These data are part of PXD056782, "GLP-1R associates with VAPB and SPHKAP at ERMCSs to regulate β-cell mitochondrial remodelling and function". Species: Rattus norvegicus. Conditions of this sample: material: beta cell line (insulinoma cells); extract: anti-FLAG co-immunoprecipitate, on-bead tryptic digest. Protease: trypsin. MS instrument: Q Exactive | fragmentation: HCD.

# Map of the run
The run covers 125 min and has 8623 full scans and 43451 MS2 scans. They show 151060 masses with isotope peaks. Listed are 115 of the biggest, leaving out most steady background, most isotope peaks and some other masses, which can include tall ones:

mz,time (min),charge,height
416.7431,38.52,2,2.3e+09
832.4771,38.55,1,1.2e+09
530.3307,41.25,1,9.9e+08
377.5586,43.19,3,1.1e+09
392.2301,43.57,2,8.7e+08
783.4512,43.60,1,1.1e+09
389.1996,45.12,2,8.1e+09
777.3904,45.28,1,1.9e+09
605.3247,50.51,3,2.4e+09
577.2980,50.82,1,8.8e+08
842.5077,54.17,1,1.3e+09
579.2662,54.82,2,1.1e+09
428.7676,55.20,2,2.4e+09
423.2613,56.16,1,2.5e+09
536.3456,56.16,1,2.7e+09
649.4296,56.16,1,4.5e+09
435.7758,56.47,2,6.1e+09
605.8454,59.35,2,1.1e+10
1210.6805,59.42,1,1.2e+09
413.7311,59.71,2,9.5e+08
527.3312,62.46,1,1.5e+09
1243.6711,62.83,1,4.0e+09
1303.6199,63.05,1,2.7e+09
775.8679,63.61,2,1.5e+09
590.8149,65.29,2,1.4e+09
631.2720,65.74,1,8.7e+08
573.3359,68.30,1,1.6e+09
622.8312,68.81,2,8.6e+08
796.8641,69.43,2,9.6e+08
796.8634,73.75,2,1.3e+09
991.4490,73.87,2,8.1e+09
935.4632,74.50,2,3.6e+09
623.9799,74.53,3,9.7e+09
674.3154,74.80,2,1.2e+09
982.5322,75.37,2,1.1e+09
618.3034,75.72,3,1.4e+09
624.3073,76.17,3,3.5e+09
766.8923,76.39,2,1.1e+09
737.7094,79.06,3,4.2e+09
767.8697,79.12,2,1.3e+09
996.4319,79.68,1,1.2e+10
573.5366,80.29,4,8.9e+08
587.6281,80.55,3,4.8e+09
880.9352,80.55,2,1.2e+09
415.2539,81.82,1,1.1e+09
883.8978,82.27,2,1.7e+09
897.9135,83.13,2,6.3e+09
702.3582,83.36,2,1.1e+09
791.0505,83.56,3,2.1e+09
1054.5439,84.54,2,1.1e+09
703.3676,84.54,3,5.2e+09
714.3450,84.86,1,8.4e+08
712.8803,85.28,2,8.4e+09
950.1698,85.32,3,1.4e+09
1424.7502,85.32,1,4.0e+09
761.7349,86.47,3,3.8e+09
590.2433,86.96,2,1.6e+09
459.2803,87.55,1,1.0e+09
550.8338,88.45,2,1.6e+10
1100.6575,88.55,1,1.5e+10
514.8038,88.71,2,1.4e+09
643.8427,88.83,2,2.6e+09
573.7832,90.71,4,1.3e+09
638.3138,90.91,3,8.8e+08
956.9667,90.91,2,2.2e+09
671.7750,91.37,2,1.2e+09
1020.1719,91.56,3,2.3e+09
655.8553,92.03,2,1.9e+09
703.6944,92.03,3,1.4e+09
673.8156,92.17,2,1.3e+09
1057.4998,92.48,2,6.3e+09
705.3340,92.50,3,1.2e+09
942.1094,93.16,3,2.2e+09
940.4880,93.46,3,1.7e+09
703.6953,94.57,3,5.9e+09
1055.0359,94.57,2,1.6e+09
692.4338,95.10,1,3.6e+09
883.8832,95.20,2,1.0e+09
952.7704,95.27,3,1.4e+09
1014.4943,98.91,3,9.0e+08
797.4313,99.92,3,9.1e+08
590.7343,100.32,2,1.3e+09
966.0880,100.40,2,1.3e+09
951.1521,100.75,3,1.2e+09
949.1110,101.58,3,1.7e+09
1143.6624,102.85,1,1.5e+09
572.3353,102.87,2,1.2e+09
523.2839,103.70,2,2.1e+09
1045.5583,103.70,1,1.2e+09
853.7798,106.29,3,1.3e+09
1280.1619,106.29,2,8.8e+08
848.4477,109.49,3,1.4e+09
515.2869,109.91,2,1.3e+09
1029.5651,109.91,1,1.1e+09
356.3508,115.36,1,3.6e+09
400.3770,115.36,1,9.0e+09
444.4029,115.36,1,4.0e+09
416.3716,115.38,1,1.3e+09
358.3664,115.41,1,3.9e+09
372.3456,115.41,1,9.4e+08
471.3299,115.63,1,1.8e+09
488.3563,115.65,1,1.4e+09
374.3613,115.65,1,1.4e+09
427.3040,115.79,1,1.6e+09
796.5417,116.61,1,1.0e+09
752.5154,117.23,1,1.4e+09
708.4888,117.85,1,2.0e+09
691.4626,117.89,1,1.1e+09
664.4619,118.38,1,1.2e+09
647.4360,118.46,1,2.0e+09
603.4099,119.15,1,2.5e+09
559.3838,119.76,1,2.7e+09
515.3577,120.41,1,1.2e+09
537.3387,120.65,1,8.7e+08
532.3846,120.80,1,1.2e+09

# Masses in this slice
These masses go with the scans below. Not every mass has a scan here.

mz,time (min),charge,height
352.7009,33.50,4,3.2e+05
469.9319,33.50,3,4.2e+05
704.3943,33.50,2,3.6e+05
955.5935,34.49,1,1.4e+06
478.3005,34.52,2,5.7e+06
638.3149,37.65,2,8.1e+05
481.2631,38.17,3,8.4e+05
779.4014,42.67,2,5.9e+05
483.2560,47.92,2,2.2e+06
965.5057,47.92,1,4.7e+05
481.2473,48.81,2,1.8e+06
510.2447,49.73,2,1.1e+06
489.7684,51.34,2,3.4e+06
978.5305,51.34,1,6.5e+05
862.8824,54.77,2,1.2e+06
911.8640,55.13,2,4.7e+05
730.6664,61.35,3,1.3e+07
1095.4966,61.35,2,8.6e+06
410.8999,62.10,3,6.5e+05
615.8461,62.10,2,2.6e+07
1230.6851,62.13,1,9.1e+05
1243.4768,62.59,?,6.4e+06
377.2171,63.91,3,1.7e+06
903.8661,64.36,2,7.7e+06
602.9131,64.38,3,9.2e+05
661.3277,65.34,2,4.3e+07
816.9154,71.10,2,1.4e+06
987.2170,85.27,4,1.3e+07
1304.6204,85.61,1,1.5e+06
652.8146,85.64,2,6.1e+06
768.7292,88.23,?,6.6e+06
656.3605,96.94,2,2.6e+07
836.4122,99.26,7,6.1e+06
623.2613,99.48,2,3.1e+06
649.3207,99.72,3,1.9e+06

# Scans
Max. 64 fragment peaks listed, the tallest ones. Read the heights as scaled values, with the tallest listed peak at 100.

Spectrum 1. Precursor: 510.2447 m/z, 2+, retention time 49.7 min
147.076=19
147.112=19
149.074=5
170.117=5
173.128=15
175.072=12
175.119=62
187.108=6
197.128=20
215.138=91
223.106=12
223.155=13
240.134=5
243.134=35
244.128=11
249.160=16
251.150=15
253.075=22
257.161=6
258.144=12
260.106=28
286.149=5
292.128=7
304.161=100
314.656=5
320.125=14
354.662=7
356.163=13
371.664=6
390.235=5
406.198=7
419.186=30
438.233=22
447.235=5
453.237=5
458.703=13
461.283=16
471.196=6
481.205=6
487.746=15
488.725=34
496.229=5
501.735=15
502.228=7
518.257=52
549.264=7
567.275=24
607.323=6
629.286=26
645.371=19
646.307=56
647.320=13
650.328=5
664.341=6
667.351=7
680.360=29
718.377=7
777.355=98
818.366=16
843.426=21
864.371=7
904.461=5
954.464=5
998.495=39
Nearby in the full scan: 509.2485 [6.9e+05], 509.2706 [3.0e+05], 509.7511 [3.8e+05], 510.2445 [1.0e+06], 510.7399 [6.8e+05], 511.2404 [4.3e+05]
Call: EIMQVDER
Certainty: secure, 99%
Fragment matches: 304.161 -> y(2) | 777.355 -> y(6) | 215.138 -> a(2) | 175.119 -> y(1) | 646.307 -> y(5) | 518.257 -> y(4) | 243.134 -> b(2) | 419.186 -> y(3) | 260.106 -> int MQ | 629.286 -> y(5)-NH3 | 501.735 -> p-NH3^2 | 356.163 -> b(3)-H2O | 502.228 -> b(4) | 314.656 -> y(5)-H2O^2 | 286.149 -> y(2)-H2O

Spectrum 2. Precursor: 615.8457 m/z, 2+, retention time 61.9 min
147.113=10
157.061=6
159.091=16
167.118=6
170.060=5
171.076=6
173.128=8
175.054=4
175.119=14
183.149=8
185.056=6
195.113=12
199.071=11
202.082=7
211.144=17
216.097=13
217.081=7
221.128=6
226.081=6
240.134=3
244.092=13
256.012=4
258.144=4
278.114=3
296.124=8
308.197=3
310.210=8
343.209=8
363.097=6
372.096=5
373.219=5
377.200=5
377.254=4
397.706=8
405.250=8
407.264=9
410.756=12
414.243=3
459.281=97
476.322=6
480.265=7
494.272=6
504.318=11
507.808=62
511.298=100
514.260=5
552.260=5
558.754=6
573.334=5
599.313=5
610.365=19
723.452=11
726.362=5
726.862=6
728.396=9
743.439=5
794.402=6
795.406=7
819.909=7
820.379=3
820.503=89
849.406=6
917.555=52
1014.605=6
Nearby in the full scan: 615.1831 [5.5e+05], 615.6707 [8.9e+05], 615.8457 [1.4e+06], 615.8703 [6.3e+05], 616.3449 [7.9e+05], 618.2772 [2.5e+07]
Call: ESPPPLVPPAAR
Certainty: secure, 99%
Fragment matches: 511.298 -> y(5) | 459.281 -> y(9)^2 | 820.503 -> y(8) | 507.808 -> y(10)^2 | 917.555 -> y(9) | 610.365 -> y(6) | 211.144 -> int PL | 175.119 -> y(1) | 410.756 -> y(8)^2 | 195.113 -> int PP | 504.318 -> int PPPLV | 723.452 -> y(7) | 199.071 -> b(2)-H2O | 407.264 -> int PPLV | 405.250 -> int PPPL | 183.149 -> int PL-CO | 310.210 -> int PLV | 296.124 -> b(3)-H2O | 217.081 -> b(2) | 494.272 -> y(5)-NH3 | 1014.605 -> y(10) | 167.118 -> int PP-CO | 308.197 -> int PPL | 240.134 -> int PAA | 414.243 -> y(4)

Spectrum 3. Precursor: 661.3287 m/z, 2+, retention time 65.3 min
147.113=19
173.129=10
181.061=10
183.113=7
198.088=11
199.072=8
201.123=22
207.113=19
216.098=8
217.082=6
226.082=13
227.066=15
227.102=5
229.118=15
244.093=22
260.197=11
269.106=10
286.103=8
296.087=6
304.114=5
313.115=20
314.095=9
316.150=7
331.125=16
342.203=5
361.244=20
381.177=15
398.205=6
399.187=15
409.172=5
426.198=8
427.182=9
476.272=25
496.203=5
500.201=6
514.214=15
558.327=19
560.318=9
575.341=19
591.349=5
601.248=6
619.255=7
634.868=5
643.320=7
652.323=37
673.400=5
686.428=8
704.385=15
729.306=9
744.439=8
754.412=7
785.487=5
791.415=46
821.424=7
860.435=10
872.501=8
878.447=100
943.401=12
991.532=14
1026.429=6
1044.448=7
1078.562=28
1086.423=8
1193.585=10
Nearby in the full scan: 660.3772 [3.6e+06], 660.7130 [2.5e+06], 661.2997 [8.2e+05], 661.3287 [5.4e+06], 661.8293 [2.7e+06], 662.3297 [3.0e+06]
Call: QDSLSSEVDTLK
Certainty: secure, 99%
Fragment matches: 878.447 -> y(8) | 791.415 -> y(7) | 652.323 -> p-H2O^2 | 1078.562 -> y(10) | 476.272 -> y(4) | 244.093 -> b(2) | 201.123 -> int SL | 361.244 -> y(3) | 313.115 -> b(3)-H2O | 147.113 -> y(1) | 575.341 -> y(5) | 331.125 -> b(3) | 704.385 -> y(6) | 514.214 -> b(5)-NH3 | 227.066 -> b(2)-NH3 | 229.118 -> int EV | 991.532 -> y(9) | 226.082 -> b(2)-H2O | 943.401 -> b(9)-H2O | 260.197 -> y(2) | 173.129 -> int SL-CO | 1193.585 -> y(11) | 860.435 -> y(8)-H2O | 729.306 -> b(7)-H2O | 427.182 -> b(4)-NH3 | 314.095 -> b(3)-NH3 | 286.103 -> int SSE-H2O | 216.098 -> a(2) | 199.072 -> int SE-H2O | 426.198 -> b(4)-H2O | 1044.448 -> b(10)-H2O | 183.113 -> int SL-H2O | 316.150 -> int DSL | 217.082 -> int SE | 601.248 -> b(6)-NH3 | 304.114 -> int SSE

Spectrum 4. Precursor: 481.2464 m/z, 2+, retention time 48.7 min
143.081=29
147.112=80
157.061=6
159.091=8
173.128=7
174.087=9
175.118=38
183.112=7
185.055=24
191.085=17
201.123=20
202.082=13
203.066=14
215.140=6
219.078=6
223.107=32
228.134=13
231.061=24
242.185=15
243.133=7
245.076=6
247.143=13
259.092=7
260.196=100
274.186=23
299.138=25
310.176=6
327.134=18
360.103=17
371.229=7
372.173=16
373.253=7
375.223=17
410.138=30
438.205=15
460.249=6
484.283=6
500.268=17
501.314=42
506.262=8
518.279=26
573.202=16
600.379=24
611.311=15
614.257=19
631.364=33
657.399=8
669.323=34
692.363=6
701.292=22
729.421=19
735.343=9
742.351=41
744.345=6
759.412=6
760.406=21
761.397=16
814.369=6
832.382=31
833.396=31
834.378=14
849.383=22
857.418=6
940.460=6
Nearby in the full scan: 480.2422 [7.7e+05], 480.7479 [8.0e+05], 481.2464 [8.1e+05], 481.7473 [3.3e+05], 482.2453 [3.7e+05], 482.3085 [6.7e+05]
Call: NSEIEELK
Certainty: secure, 98%
Fragment matches: 260.196 -> y(2) | 147.112 -> y(1) | 631.364 -> y(5) | 518.279 -> y(4) | 185.055 -> b(2)-NH3 | 760.406 -> y(6) | 500.268 -> y(4)-H2O | 372.173 -> int EIE | 242.185 -> y(2)-H2O | 202.082 -> b(2) | 174.087 -> a(2) | 371.229 -> y(3)-H2O

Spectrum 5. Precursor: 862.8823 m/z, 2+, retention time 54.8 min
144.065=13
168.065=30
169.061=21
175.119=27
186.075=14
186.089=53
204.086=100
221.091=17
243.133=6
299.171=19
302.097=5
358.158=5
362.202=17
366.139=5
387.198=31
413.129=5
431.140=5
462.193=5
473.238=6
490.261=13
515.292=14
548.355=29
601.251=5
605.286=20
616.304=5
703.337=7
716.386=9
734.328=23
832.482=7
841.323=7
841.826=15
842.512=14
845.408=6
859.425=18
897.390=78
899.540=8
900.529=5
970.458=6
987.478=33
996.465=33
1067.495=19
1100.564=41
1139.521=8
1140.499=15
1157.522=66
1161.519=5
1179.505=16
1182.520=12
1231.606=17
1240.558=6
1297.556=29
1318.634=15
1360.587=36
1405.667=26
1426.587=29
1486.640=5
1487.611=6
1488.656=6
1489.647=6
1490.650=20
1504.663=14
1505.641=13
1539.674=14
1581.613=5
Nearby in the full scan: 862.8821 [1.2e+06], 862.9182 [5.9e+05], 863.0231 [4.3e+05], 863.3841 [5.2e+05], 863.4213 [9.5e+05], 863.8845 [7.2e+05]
Call: GQLEDDAVYEDQSQK
Certainty: secure, 99%
Fragment matches: 897.390 -> y(7) | 186.089 -> b(2) | 996.465 -> y(8) | 1297.556 -> y(11) | 1426.587 -> y(12) | 734.328 -> y(6) | 169.061 -> b(2)-NH3 | 605.286 -> y(5) | 299.171 -> b(3) | 1067.495 -> y(9) | 362.202 -> y(3) | 1539.674 -> y(13) | 490.261 -> y(4) | 1182.520 -> y(10) | 473.238 -> y(4)-NH3 | 431.140 -> int EDDA | 302.097 -> int DDA | 358.158 -> int LED

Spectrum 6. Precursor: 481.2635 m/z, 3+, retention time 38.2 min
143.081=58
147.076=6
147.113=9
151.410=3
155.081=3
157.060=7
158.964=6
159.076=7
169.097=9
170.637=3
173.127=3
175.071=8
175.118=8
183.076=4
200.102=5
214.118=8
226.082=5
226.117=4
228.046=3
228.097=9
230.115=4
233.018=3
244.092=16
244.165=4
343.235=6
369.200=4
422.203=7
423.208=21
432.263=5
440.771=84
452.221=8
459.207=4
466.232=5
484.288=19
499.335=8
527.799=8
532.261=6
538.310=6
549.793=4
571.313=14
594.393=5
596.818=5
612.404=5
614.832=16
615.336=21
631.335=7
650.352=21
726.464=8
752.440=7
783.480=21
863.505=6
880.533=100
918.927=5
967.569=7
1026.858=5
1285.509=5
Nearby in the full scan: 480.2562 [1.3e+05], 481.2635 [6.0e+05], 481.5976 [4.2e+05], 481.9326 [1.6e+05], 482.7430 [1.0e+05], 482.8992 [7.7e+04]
Call: AAASSSSPGNIRPVK
Certainty: secure, 99%
Fragment matches: 880.533 -> y(8) | 440.771 -> y(8)^2 | 143.081 -> b(2) | 650.352 -> y(13)^2 | 783.480 -> y(7) | 615.336 -> y(12)^2 iso1 | 484.288 -> y(9)^2 | 614.832 -> y(12)^2 | 571.313 -> y(11)^2 | 147.113 -> y(1) | 214.118 -> b(3) | 527.799 -> y(10)^2 | 175.071 -> int SS | 499.335 -> y(4) | 726.464 -> y(6) | 159.076 -> int AS | 157.060 -> int SS-H2O | 967.569 -> y(9) | 343.235 -> y(3) | 863.505 -> y(8)-NH3 | 538.310 -> int PGNIR | 147.076 -> int SS-CO | 432.263 -> y(8)-NH3^2 | 230.115 -> int AAS | 155.081 -> int PG

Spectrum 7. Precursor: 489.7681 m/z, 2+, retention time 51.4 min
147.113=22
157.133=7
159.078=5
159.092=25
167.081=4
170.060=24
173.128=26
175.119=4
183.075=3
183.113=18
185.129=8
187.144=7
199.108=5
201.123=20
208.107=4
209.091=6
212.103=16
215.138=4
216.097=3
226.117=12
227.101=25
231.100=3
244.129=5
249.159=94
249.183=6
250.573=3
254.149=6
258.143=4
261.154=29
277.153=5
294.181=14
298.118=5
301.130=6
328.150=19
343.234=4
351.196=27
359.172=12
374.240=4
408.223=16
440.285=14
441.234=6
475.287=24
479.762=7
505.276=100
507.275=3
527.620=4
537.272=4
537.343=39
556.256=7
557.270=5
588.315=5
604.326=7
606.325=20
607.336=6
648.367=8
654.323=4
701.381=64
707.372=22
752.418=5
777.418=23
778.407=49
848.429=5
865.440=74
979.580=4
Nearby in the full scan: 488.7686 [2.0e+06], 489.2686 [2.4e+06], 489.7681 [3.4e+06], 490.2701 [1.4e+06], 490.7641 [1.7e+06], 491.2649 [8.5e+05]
Call: ISATTPNFK
Certainty: secure, 99%
Fragment matches: 505.276 -> y(4) | 865.440 -> y(8) | 778.407 -> y(7) | 173.128 -> a(2) | 707.372 -> y(6) | 147.113 -> y(1) | 606.325 -> y(5) | 201.123 -> b(2) | 183.113 -> b(2)-H2O | 408.223 -> y(3) | 294.181 -> y(2) | 359.172 -> int PNF | 254.149 -> b(3)-H2O | 588.315 -> y(5)-H2O | 277.153 -> y(2)-NH3

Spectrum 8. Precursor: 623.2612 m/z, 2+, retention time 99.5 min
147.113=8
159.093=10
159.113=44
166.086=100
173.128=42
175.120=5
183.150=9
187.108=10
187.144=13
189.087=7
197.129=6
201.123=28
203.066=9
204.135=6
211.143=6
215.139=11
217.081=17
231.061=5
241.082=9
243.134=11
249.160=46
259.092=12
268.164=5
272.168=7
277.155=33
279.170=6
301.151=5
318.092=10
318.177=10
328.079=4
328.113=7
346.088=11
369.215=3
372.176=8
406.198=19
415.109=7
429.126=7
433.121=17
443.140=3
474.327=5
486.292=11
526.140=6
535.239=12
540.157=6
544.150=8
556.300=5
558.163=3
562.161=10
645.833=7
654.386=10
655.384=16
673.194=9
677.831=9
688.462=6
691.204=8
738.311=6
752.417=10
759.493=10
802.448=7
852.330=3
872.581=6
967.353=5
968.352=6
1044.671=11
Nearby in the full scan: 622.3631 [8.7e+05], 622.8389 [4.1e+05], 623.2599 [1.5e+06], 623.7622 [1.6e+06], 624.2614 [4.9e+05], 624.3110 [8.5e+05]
Call: YLEESDDDLF
Certainty: probable, 85%
Fragment matches: 166.086 -> y(1) | 249.160 -> a(2) | 277.155 -> b(2) | 406.198 -> b(3) | 433.121 -> int SDDD | 535.239 -> b(4) | 346.088 -> int DDD | 318.092 -> int SDD | 372.176 -> int LEE | 279.170 -> y(2) | 968.352 -> b(8) iso1 | 967.353 -> b(8) | 852.330 -> b(7)
Apparently also in the isolation window: SIATLAITTLLK, charge 2, m/z 622.90; its peaks: 147.113 -> y(1) | 201.123 -> b(2) | 474.327 -> y(4) | 486.292 -> b(5) | 688.462 -> y(6) | 759.493 -> y(7) | 872.581 -> y(8) | 1044.671 -> y(10)

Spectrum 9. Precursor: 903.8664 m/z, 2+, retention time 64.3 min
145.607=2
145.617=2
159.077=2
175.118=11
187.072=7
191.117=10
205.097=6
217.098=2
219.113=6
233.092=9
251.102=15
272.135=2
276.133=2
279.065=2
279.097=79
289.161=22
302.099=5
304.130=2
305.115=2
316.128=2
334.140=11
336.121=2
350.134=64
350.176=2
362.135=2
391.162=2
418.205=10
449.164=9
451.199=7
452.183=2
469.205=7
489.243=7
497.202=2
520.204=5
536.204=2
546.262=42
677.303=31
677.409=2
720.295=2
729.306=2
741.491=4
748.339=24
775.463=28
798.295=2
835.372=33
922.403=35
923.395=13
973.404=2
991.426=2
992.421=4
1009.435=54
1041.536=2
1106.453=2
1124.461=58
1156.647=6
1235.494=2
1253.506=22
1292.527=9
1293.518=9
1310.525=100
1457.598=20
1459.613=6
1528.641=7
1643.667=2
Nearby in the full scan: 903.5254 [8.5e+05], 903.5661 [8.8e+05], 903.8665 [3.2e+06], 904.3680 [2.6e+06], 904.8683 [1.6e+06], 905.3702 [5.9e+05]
Call: YDAFGEDSSSAMGAENR
Certainty: secure, 99%
Fragment matches: 1310.525 -> y(13) | 279.097 -> b(2) | 350.134 -> b(3) | 1124.461 -> y(11) | 1009.435 -> y(10) | 546.262 -> y(5) | 922.403 -> y(9) | 835.372 -> y(8) | 677.303 -> y(6) | 748.339 -> y(7) | 1253.506 -> y(12) | 289.161 -> y(2) | 1457.598 -> y(14) | 251.102 -> a(2) | 334.140 -> int DAF | 175.118 -> y(1) | 191.117 -> int AF-CO | 418.205 -> y(3) | 449.164 -> int FGED | 469.205 -> a(4) | 1528.641 -> y(15) | 489.243 -> y(4) | 187.072 -> int DA | 205.097 -> int FG | 219.113 -> int AF | 302.099 -> int GED | 272.135 -> y(2)-NH3 | 497.202 -> b(4) | 991.426 -> y(10)-H2O | 391.162 -> int DAFG | 1106.453 -> y(11)-H2O | 276.133 -> int AFG | 159.077 -> int SA | 798.295 -> b(7) | 1235.494 -> y(12)-H2O | 720.295 -> y(14)-H2O^2 | 729.306 -> y(14)^2 | 1643.667 -> y(16)

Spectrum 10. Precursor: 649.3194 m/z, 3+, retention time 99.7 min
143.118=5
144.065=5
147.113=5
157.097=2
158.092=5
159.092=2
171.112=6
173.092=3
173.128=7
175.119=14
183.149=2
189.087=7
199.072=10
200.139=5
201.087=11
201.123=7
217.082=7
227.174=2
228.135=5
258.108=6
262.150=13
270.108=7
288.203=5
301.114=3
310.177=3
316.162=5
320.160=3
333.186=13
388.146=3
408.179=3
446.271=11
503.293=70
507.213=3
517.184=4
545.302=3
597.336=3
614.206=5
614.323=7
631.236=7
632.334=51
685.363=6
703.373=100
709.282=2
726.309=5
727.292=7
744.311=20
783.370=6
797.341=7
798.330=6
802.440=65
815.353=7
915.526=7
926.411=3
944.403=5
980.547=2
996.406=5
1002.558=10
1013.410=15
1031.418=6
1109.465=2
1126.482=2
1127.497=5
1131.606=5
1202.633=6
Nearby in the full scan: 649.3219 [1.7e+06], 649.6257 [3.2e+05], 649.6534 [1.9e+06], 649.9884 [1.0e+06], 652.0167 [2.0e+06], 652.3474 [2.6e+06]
Call: DTNGENIAESLVAEGLASR
Certainty: secure, 99%
Fragment matches: 703.373 -> y(7) | 503.293 -> y(5) | 802.440 -> y(8) | 632.334 -> y(6) | 744.311 -> b(7) | 1013.410 -> b(10)-H2O | 175.119 -> y(1) | 262.150 -> y(2) | 333.186 -> y(3) | 201.087 -> int AE | 446.271 -> y(4) | 199.072 -> b(2)-H2O | 1002.558 -> y(10) | 815.353 -> b(8) | 727.292 -> b(7)-NH3 | 173.128 -> int SL-CO | 915.526 -> y(9) | 631.236 -> b(6) | 189.087 -> a(2) | 201.123 -> int SL | 797.341 -> b(8)-H2O | 217.082 -> b(2) | 614.323 -> y(6)-H2O | 258.108 -> int AEG | 1202.633 -> y(12) | 1031.418 -> b(10) | 685.363 -> y(7)-H2O | 171.112 -> int VA | 798.330 -> b(8)-NH3 | 614.206 -> b(6)-NH3 | 1131.606 -> y(11) | 143.118 -> int VA-CO | 726.309 -> b(7)-H2O | 228.135 -> int NI | 944.403 -> b(9) | 158.092 -> y(1)-NH3 | 1127.497 -> b(11)-NH3 | 200.139 -> int NI-CO | 316.162 -> y(3)-NH3 | 517.184 -> b(5) | 173.092 -> int AE-CO | 301.114 -> int NGE | 388.146 -> b(4)

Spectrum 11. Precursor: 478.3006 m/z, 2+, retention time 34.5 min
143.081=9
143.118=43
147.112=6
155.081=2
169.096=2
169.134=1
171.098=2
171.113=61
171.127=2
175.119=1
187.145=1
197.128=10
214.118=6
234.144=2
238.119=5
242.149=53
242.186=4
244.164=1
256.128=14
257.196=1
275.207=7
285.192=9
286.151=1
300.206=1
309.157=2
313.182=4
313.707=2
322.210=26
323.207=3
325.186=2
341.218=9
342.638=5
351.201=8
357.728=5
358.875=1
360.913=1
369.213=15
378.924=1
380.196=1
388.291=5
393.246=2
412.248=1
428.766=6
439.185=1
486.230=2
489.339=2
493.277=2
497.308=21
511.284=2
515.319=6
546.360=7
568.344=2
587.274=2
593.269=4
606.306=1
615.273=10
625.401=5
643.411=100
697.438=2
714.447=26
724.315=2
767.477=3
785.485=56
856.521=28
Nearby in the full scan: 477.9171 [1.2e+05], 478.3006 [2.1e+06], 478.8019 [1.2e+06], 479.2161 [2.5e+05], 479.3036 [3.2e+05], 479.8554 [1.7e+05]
Call: VAAAPGTLKK
Certainty: secure, 99%
Fragment matches: 643.411 -> y(6) | 171.113 -> b(2) | 785.485 -> y(8) | 242.149 -> b(3) | 143.118 -> a(2) | 856.521 -> y(9) | 322.210 -> y(6)^2 | 714.447 -> y(7) | 497.308 -> int PGTLK | 369.213 -> int PGTL | 256.128 -> int PGT | 143.081 -> int AA | 275.207 -> y(2) | 546.360 -> y(5) | 428.766 -> y(9)^2 | 214.118 -> int AAA | 147.112 -> y(1) | 357.728 -> y(7)^2 | 238.119 -> int PGT-H2O | 625.401 -> y(6)-H2O | 388.291 -> y(3) | 242.186 -> int LK | 767.477 -> y(8)-H2O | 393.246 -> y(8)^2 | 155.081 -> int PG | 489.339 -> y(4) | 169.096 -> int AP | 257.196 -> y(2)-H2O

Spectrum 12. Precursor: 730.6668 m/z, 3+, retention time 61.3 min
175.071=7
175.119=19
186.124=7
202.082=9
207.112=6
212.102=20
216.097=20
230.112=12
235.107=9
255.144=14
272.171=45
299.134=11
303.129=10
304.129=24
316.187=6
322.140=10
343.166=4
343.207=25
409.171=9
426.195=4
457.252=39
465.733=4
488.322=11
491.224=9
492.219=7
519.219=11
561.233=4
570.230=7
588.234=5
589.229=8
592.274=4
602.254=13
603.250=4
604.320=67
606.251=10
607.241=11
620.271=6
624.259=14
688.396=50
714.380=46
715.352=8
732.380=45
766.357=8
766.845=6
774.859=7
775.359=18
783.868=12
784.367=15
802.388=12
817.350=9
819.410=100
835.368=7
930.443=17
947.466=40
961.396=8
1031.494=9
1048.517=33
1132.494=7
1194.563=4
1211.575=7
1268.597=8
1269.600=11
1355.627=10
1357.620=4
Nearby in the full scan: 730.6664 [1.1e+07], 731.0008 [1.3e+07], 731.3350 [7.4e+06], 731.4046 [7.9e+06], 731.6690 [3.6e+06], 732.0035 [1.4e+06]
Call: SSFSNTPNSGYTQSQFNAPR
Certainty: secure, 99%
Fragment matches: 819.410 -> y(7) | 604.320 -> y(5) | 272.171 -> y(2) | 732.380 -> y(6) | 947.466 -> y(8) | 457.252 -> y(4) | 1048.517 -> y(9) | 343.207 -> y(3) | 304.129 -> b(3)-H2O | 216.097 -> int NT | 212.102 -> int PN | 175.119 -> y(1) | 775.359 -> y(14)-NH3^2 | 930.443 -> y(8)-NH3 | 784.367 -> y(14)^2 iso1 | 624.259 -> b(6) | 255.144 -> y(2)-NH3 | 783.868 -> y(14)^2 | 802.388 -> y(7)-NH3 | 230.112 -> int TQ | 1269.600 -> y(11) iso1 | 299.134 -> int PNS | 607.241 -> b(6)-NH3 | 519.219 -> int PNSGY | 1355.627 -> y(12) | 606.251 -> b(6)-H2O | 322.140 -> b(3) | 303.129 -> int SNT | 491.224 -> int QSQF | 817.350 -> b(8)-H2O | 409.171 -> b(4) | 202.082 -> int SN | 1031.494 -> y(9)-NH3 | 235.107 -> int SF | 715.352 -> y(6)-NH3 | 1268.597 -> y(11) | 961.396 -> b(10)-H2O | 1211.575 -> y(10) | 175.071 -> b(2) | 774.859 -> y(14)-H2O^2 | 620.271 -> int PNSGYT | 207.112 -> int SF-CO | 1194.563 -> y(10)-NH3

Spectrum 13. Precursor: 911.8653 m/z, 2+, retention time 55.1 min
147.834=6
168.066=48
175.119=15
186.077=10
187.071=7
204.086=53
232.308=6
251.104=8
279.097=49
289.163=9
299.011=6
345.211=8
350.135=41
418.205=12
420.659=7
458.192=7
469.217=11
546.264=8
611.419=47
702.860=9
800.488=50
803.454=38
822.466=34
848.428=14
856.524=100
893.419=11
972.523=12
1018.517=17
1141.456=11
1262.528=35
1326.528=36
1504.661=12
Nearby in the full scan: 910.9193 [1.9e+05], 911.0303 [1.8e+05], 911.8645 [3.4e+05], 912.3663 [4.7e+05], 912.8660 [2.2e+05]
Against scan 9, this peptide measures about 16.00 Da heavier. Recurring here: scan 9's b(2), b(3), y(1), y(2), y(3) and y(5). Moved by the same mass: scan 9's y(13) to 1326.528.
Call: YDAFGEDSSSAM(ox)GAENR
Certainty: probable, 90%
Fragment matches: 279.097 -> b(2) | 350.135 -> b(3) | 1326.528 -> y(13) | 1262.528 -> y(13)-CH4SO | 175.119 -> y(1) | 418.205 -> y(3) | 289.163 -> y(2) | 546.264 -> y(5) | 251.104 -> a(2)

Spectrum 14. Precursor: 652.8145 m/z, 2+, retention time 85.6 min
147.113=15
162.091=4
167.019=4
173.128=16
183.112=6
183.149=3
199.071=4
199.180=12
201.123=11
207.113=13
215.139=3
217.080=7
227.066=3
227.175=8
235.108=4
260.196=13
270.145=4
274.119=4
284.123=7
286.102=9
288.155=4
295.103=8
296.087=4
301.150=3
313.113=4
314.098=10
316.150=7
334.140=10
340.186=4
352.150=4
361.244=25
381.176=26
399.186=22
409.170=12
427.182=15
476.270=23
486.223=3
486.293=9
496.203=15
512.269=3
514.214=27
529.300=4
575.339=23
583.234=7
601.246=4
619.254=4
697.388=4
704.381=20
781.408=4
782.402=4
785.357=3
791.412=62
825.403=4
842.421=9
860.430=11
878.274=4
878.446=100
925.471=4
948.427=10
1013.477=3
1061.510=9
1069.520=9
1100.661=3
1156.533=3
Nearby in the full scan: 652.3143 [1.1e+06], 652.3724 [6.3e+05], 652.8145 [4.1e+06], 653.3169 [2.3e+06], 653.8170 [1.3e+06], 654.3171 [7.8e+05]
Against scan 3, this peptide measures about 17.03 Da lighter. Recurring here: scan 3's y(1), y(2), y(3), y(4), y(5), y(6), y(7) and y(8). Shifted by that mass: that scan's b(2) to 227.066, b(3) to 314.098.
Call: (pyro)-QDSLSSEVDTLK
Certainty: secure, 99%
Fragment matches: 878.446 -> y(8) | 791.412 -> y(7) | 514.214 -> b(5) | 361.244 -> y(3) | 575.339 -> y(5) | 476.270 -> y(4) | 399.186 -> a(4) | 704.381 -> y(6) | 173.128 -> int SL-CO | 427.182 -> b(4) | 147.113 -> y(1) | 496.203 -> b(5)-H2O | 260.196 -> y(2) | 409.170 -> b(4)-H2O | 860.430 -> y(8)-H2O | 201.123 -> int SL | 314.098 -> b(3) | 286.102 -> a(3) | 583.234 -> b(6)-H2O | 316.150 -> int DSL | 217.080 -> int SE | 183.112 -> int SL-H2O | 296.087 -> b(3)-H2O | 199.071 -> a(2) | 288.155 -> int SLS | 601.246 -> b(6) | 270.145 -> int SLS-H2O | 215.139 -> int TL | 227.066 -> b(2)

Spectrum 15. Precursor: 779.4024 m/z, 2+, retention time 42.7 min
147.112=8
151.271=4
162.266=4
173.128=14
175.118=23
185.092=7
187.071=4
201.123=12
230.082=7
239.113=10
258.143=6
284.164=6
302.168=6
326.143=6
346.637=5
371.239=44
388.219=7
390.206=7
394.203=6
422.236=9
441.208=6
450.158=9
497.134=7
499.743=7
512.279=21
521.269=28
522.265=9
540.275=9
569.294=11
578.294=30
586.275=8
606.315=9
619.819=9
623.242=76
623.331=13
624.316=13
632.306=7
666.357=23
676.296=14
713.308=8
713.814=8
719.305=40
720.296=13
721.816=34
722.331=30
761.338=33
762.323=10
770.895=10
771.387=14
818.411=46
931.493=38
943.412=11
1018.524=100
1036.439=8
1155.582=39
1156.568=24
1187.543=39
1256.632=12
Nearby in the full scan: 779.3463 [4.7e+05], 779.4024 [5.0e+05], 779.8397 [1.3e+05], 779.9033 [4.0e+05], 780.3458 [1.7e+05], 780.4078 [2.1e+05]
Call: SLTTHSISNVQQSR
Certainty: secure, 99%
Fragment matches: 1018.524 -> y(9) | 818.411 -> y(7) | 1155.582 -> y(10) | 931.493 -> y(8) | 578.294 -> y(10)^2 | 175.118 -> y(1) | 512.279 -> a(5) | 173.128 -> a(2) | 201.123 -> b(2) | 1256.632 -> y(11) | 569.294 -> y(10)-H2O^2 | 522.265 -> b(5)-H2O | 540.275 -> b(5) | 619.819 -> y(11)-H2O^2 | 390.206 -> y(3) | 302.168 -> b(3) | 326.143 -> int THS

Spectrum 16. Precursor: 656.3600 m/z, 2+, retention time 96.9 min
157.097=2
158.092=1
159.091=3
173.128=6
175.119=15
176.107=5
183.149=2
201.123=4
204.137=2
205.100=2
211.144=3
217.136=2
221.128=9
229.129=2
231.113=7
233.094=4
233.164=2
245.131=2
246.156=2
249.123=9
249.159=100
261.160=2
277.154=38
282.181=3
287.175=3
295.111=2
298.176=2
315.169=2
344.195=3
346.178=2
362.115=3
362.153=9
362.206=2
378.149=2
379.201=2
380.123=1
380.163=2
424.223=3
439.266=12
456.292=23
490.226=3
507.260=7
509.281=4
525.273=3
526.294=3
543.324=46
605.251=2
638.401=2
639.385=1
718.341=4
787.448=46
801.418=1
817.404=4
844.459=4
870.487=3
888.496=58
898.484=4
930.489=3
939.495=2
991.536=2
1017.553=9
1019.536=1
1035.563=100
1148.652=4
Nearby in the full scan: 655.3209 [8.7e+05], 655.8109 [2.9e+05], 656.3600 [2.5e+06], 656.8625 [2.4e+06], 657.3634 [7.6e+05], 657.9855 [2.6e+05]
Call: YIFTMLSPLAR
Certainty: secure, 99%
Fragment matches: 1035.563 -> y(9) | 249.159 -> a(2) | 888.496 -> y(8) | 543.324 -> y(5) | 787.448 -> y(7) | 277.154 -> b(2) | 456.292 -> y(4) | 175.119 -> y(1) | 439.266 -> y(4)-NH3 | 249.123 -> int FT | 221.128 -> int FT-CO | 362.153 -> int FTM-H2O | 1017.553 -> y(9)-H2O | 507.260 -> b(4)-H2O | 231.113 -> int FT-H2O | 173.128 -> int LS-CO | 233.094 -> int TM | 201.123 -> int LS | 1148.652 -> y(10) | 509.281 -> y(9)-H2O^2 | 424.223 -> b(3) | 282.181 -> int PLA | 526.294 -> y(5)-NH3 | 344.195 -> int IFT-H2O | 525.273 -> b(4) | 211.144 -> int PL | 870.487 -> y(8)-H2O | 298.176 -> int LSP | 217.136 -> int ML-CO | 346.178 -> int TML | 183.149 -> int PL-CO | 233.164 -> int IF-CO | 229.129 -> y(2)-NH3 | 246.156 -> y(2) | 380.163 -> int FTM | 362.206 -> int IFT | 245.131 -> int ML | 638.401 -> y(6)-H2O | 205.100 -> int TM-CO | 261.160 -> int IF | 639.385 -> y(6)-NH3 | 158.092 -> y(1)-NH3

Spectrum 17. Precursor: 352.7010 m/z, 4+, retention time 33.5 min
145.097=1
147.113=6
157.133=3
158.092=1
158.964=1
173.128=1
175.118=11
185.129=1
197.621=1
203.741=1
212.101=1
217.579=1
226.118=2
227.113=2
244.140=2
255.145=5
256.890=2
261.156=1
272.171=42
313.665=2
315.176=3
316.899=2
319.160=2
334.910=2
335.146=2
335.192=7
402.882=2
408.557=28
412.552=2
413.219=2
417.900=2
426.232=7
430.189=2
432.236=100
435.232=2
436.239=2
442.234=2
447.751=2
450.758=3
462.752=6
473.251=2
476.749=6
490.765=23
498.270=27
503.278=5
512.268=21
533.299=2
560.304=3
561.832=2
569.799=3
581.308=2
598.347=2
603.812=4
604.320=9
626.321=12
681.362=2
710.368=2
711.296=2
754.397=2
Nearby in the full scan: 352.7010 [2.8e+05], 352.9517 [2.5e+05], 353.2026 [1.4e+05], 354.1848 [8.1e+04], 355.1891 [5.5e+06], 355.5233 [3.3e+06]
Call: LASRPTRPQEPR
Certainty: probable, 90%
Fragment matches: 432.236 -> y(11)^3 | 272.171 -> y(2) | 408.557 -> y(10)^3 | 490.765 -> y(8)^2 | 626.321 -> y(5) | 175.118 -> y(1) | 255.145 -> y(2)-NH3 | 157.133 -> a(2) | 315.176 -> int ASR | 226.118 -> int PQ | 442.234 -> y(7)^2 | 313.665 -> y(5)^2 | 244.140 -> int SR | 185.129 -> b(2) | 158.092 -> y(1)-NH3

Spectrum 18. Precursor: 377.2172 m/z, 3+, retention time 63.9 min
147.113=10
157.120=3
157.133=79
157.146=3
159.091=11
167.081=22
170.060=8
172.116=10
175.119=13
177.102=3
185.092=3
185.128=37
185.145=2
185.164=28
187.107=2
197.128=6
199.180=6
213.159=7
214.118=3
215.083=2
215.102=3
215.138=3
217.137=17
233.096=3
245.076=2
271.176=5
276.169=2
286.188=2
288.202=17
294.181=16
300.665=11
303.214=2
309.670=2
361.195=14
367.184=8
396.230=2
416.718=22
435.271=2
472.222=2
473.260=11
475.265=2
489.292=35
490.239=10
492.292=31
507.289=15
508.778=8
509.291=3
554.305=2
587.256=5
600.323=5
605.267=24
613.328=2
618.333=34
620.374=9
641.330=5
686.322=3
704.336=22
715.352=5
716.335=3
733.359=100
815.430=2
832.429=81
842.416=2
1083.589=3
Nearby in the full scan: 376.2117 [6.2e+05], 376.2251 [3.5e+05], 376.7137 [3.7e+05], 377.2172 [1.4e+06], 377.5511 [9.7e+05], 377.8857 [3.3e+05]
Call: LAIVDEWRK
Certainty: secure, 99%
Fragment matches: 733.359 -> y(5) | 832.429 -> y(6) | 157.133 -> a(2) | 185.128 -> b(2) | 489.292 -> y(3) | 618.333 -> y(4) | 185.164 -> int IV-CO | 416.718 -> y(6)^2 | 159.091 -> imm(W) | 473.260 -> y(7)^2 | 300.665 -> y(4)-H2O^2 | 147.113 -> y(1) | 508.778 -> y(8)^2 | 367.184 -> y(5)^2 | 213.159 -> int IV | 600.323 -> y(4)-H2O | 715.352 -> y(5)-H2O | 587.256 -> int DEWR | 215.102 -> int VD | 716.335 -> y(5)-NH3 | 303.214 -> y(2) | 286.188 -> y(2)-NH3 | 187.107 -> int VD-CO | 245.076 -> int DE | 309.670 -> y(4)^2

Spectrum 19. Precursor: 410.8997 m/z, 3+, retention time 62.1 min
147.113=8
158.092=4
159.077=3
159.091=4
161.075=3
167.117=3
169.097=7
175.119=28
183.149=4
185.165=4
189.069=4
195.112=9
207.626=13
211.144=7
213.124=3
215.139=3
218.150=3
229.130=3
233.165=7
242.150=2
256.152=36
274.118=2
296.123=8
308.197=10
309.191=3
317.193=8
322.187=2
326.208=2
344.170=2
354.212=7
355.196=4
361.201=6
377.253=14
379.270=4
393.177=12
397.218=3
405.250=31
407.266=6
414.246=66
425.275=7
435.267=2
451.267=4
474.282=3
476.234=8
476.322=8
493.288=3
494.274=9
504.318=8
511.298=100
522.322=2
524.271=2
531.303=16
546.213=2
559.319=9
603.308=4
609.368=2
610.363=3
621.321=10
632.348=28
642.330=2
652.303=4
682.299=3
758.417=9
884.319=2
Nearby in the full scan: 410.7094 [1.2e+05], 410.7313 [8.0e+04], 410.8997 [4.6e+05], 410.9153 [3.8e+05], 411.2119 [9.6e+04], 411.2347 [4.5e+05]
The same neutral mass as scan 2, at another charge and at about the same time. Recurring here: scan 2's y(1), y(4), y(5) and y(6).
Call: ESPPPLVPPAAR
Certainty: probable, 90%
Fragment matches: 511.298 -> y(5) | 414.246 -> y(4) | 256.152 -> y(5)^2 | 405.250 -> int PPPL | 175.119 -> y(1) | 207.626 -> y(4)^2 | 393.177 -> b(4)-H2O | 308.197 -> int PPL | 621.321 -> b(6) | 195.112 -> int PP | 494.274 -> y(5)-NH3 | 504.318 -> int PPPLV | 317.193 -> y(3) | 296.123 -> b(3)-H2O | 169.097 -> int PA | 211.144 -> int PL | 407.266 -> int PPLV | 603.308 -> b(6)-H2O | 183.149 -> int PL-CO | 158.092 -> y(1)-NH3 | 397.218 -> y(4)-NH3 | 167.117 -> int PP-CO | 610.363 -> y(6) | 229.130 -> y(2)-NH3

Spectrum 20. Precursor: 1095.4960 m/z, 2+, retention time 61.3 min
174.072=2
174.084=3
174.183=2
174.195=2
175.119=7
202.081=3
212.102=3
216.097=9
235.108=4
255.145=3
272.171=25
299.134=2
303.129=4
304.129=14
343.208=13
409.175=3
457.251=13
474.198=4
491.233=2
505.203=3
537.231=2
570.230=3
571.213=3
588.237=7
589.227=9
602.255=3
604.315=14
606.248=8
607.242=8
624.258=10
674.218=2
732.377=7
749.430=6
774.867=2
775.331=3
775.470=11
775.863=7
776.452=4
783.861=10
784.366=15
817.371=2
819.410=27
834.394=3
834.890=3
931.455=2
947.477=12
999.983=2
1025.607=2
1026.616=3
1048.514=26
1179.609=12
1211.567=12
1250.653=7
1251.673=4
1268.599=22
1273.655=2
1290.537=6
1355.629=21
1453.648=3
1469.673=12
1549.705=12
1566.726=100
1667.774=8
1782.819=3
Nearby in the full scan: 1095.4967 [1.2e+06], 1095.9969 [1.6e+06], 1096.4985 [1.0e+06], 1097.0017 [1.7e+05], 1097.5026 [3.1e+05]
The same neutral mass as scan 12, at another charge and at about the same time. Shared peaks include scan 12's y(5), y(6), y(7), y(9), y(10), y(11), y(12) and y(14)^2.
Call: SSFSNTPNSGYTQSQFNAPR
Certainty: secure, 99%
Fragment matches: 1566.726 -> y(14) | 819.410 -> y(7) | 1048.514 -> y(9) | 272.171 -> y(2) | 1268.599 -> y(11) | 1355.629 -> y(12) | 784.366 -> y(14)^2 iso1 | 604.315 -> y(5) | 304.129 -> b(3)-H2O | 343.208 -> y(3) | 457.251 -> y(4) | 1469.673 -> y(13) | 1211.567 -> y(10) | 1549.705 -> y(14)-NH3 | 783.861 -> y(14)^2 | 624.258 -> b(6) | 216.097 -> int NT | 1667.774 -> y(15) | 606.248 -> b(6)-H2O | 732.377 -> y(6) | 175.119 -> y(1) | 303.129 -> int SNT | 235.108 -> int SF | 834.890 -> y(15)^2 iso1 | 212.102 -> int PN | 409.175 -> b(4) | 505.203 -> b(5)-H2O | 202.081 -> int SN | 834.394 -> y(15)^2 | 255.145 -> y(2)-NH3 | 774.867 -> y(14)-H2O^2 | 299.134 -> int PNS

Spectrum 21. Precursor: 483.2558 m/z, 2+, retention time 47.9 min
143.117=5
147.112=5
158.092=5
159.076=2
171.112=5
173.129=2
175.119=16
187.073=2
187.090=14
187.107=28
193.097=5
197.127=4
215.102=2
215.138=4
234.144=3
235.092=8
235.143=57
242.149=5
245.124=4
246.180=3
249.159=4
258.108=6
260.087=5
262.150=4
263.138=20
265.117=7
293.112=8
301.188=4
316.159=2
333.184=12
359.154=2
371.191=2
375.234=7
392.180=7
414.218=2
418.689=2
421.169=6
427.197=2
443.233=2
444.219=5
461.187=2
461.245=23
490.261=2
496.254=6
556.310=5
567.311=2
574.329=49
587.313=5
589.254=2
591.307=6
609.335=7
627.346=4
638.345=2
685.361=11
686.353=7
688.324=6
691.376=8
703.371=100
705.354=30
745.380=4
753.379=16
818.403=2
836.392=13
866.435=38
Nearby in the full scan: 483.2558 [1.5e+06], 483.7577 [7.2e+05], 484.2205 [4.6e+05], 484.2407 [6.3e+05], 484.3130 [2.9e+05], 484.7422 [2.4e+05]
Call: VYELQASR
Certainty: secure, 99%
Fragment matches: 703.371 -> y(6) | 235.143 -> a(2) | 574.329 -> y(5) | 866.435 -> y(7) | 461.245 -> y(4) | 263.138 -> b(2) | 175.119 -> y(1) | 333.184 -> y(3) | 685.361 -> y(6)-H2O | 293.112 -> int YE | 265.117 -> int YE-CO | 686.353 -> b(6)-H2O | 392.180 -> b(3) | 242.149 -> int LQ | 158.092 -> y(1)-NH3 | 444.219 -> y(4)-NH3 | 262.150 -> y(2) | 443.233 -> y(4)-H2O | 316.159 -> y(3)-NH3 | 371.191 -> int ELQ | 159.076 -> int AS
Apparently also in the isolation window: MMNTDLSR, charge 2, m/z 484.22; its peaks: 375.234 -> y(3) | 490.261 -> y(4) | 591.307 -> y(5) | 705.354 -> y(6) | 836.392 -> y(7)

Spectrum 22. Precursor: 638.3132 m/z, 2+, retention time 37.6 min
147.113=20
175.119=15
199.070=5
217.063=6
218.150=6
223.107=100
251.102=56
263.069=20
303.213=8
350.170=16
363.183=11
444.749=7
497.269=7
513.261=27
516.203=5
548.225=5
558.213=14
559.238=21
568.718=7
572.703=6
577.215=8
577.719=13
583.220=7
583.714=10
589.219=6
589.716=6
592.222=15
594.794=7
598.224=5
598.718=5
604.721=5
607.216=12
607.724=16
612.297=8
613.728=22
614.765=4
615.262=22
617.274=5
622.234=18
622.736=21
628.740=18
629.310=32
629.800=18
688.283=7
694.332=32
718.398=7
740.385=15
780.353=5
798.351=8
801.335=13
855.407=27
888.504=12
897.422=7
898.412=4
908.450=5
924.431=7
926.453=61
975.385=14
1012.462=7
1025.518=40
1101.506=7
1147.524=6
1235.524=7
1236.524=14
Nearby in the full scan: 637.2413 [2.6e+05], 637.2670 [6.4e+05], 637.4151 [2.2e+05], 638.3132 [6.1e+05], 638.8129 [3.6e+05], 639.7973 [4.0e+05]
Call: SYVADKDVASAK with a sodium ion in place of a proton (+21.982 Da) (unlocalised)
Certainty: probable, 90%
Fragment matches: 223.107 -> a(2) | 926.453 -> y(9) | 251.102 -> b(2) | 1025.518 -> y(10) | 629.310 -> p-H2O^2 | 513.261 -> y(10)^2 | 855.407 -> y(8) | 147.113 -> y(1) | 629.800 -> p-NH3^2 | 350.170 -> b(3) | 740.385 -> y(7) | 801.335 -> b(7) | 612.297 -> y(6) | 594.794 -> y(11)^2 | 218.150 -> y(2) | 908.450 -> y(9)-H2O

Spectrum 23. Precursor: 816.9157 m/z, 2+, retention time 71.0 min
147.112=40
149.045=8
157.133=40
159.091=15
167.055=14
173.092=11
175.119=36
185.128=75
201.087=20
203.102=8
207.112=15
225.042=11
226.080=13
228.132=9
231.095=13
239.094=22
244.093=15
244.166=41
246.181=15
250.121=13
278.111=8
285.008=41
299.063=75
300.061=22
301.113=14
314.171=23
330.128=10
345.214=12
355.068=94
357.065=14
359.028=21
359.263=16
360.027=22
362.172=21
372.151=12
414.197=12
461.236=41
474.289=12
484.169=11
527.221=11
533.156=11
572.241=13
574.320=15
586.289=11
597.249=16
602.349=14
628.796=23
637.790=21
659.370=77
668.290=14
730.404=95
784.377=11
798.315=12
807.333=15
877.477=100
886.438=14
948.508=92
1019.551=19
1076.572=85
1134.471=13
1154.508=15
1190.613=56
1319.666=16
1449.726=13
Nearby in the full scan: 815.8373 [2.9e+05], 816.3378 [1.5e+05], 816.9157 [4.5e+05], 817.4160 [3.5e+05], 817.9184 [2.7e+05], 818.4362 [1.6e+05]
Call: IAEENGAAFAGGADLVK
Certainty: secure, 99%
Fragment matches: 877.477 -> y(9) | 730.404 -> y(8) | 948.508 -> y(10) | 1076.572 -> y(12) | 659.370 -> y(7) | 185.128 -> b(2) | 1190.613 -> y(13) | 157.133 -> a(2) | 147.112 -> y(1) | 314.171 -> b(3) | 201.087 -> int AE | 1019.551 -> y(11) | 359.263 -> y(3) | 1319.666 -> y(14) | 597.249 -> b(6)-NH3 | 246.181 -> y(2) | 244.093 -> int EN | 301.113 -> int ENG | 668.290 -> b(7)-NH3 | 602.349 -> y(6) | 226.080 -> int EN-H2O | 372.151 -> int ENGA | 474.289 -> y(4) | 173.092 -> int AE-CO | 330.128 -> int AEE

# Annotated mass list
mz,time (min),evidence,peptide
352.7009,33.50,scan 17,LASRPTRPQEPR
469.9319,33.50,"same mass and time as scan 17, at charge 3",LASRPTRPQEPR
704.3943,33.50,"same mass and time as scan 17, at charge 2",LASRPTRPQEPR
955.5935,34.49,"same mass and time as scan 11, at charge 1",VAAAPGTLKK
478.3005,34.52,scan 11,VAAAPGTLKK
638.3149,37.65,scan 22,SYVADKDVASAK with a sodium ion in place of a proton (+21.982 Da) (unlocalised)
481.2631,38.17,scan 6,AAASSSSPGNIRPVK
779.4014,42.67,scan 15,SLTTHSISNVQQSR
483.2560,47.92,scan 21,VYELQASR
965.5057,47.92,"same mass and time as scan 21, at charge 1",VYELQASR
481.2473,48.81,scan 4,NSEIEELK
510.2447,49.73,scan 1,EIMQVDER
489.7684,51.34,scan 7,ISATTPNFK
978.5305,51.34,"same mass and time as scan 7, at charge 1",ISATTPNFK
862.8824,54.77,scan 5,GQLEDDAVYEDQSQK
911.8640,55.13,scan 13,YDAFGEDSSSAM(ox)GAENR
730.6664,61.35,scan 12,SSFSNTPNSGYTQSQFNAPR
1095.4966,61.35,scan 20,SSFSNTPNSGYTQSQFNAPR
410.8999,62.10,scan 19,ESPPPLVPPAAR
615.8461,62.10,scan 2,ESPPPLVPPAAR
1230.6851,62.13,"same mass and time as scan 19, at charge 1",ESPPPLVPPAAR
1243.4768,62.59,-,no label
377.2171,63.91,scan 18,LAIVDEWRK
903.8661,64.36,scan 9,YDAFGEDSSSAMGAENR
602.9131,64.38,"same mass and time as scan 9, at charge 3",YDAFGEDSSSAMGAENR
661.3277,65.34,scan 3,QDSLSSEVDTLK
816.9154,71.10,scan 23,IAEENGAAFAGGADLVK
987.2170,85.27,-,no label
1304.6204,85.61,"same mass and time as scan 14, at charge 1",(pyro)-QDSLSSEVDTLK
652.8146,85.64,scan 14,(pyro)-QDSLSSEVDTLK
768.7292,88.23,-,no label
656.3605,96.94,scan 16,YIFTMLSPLAR
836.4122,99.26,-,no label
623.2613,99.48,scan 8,YLEESDDDLF
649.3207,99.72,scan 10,DTNGENIAESLVAEGLASR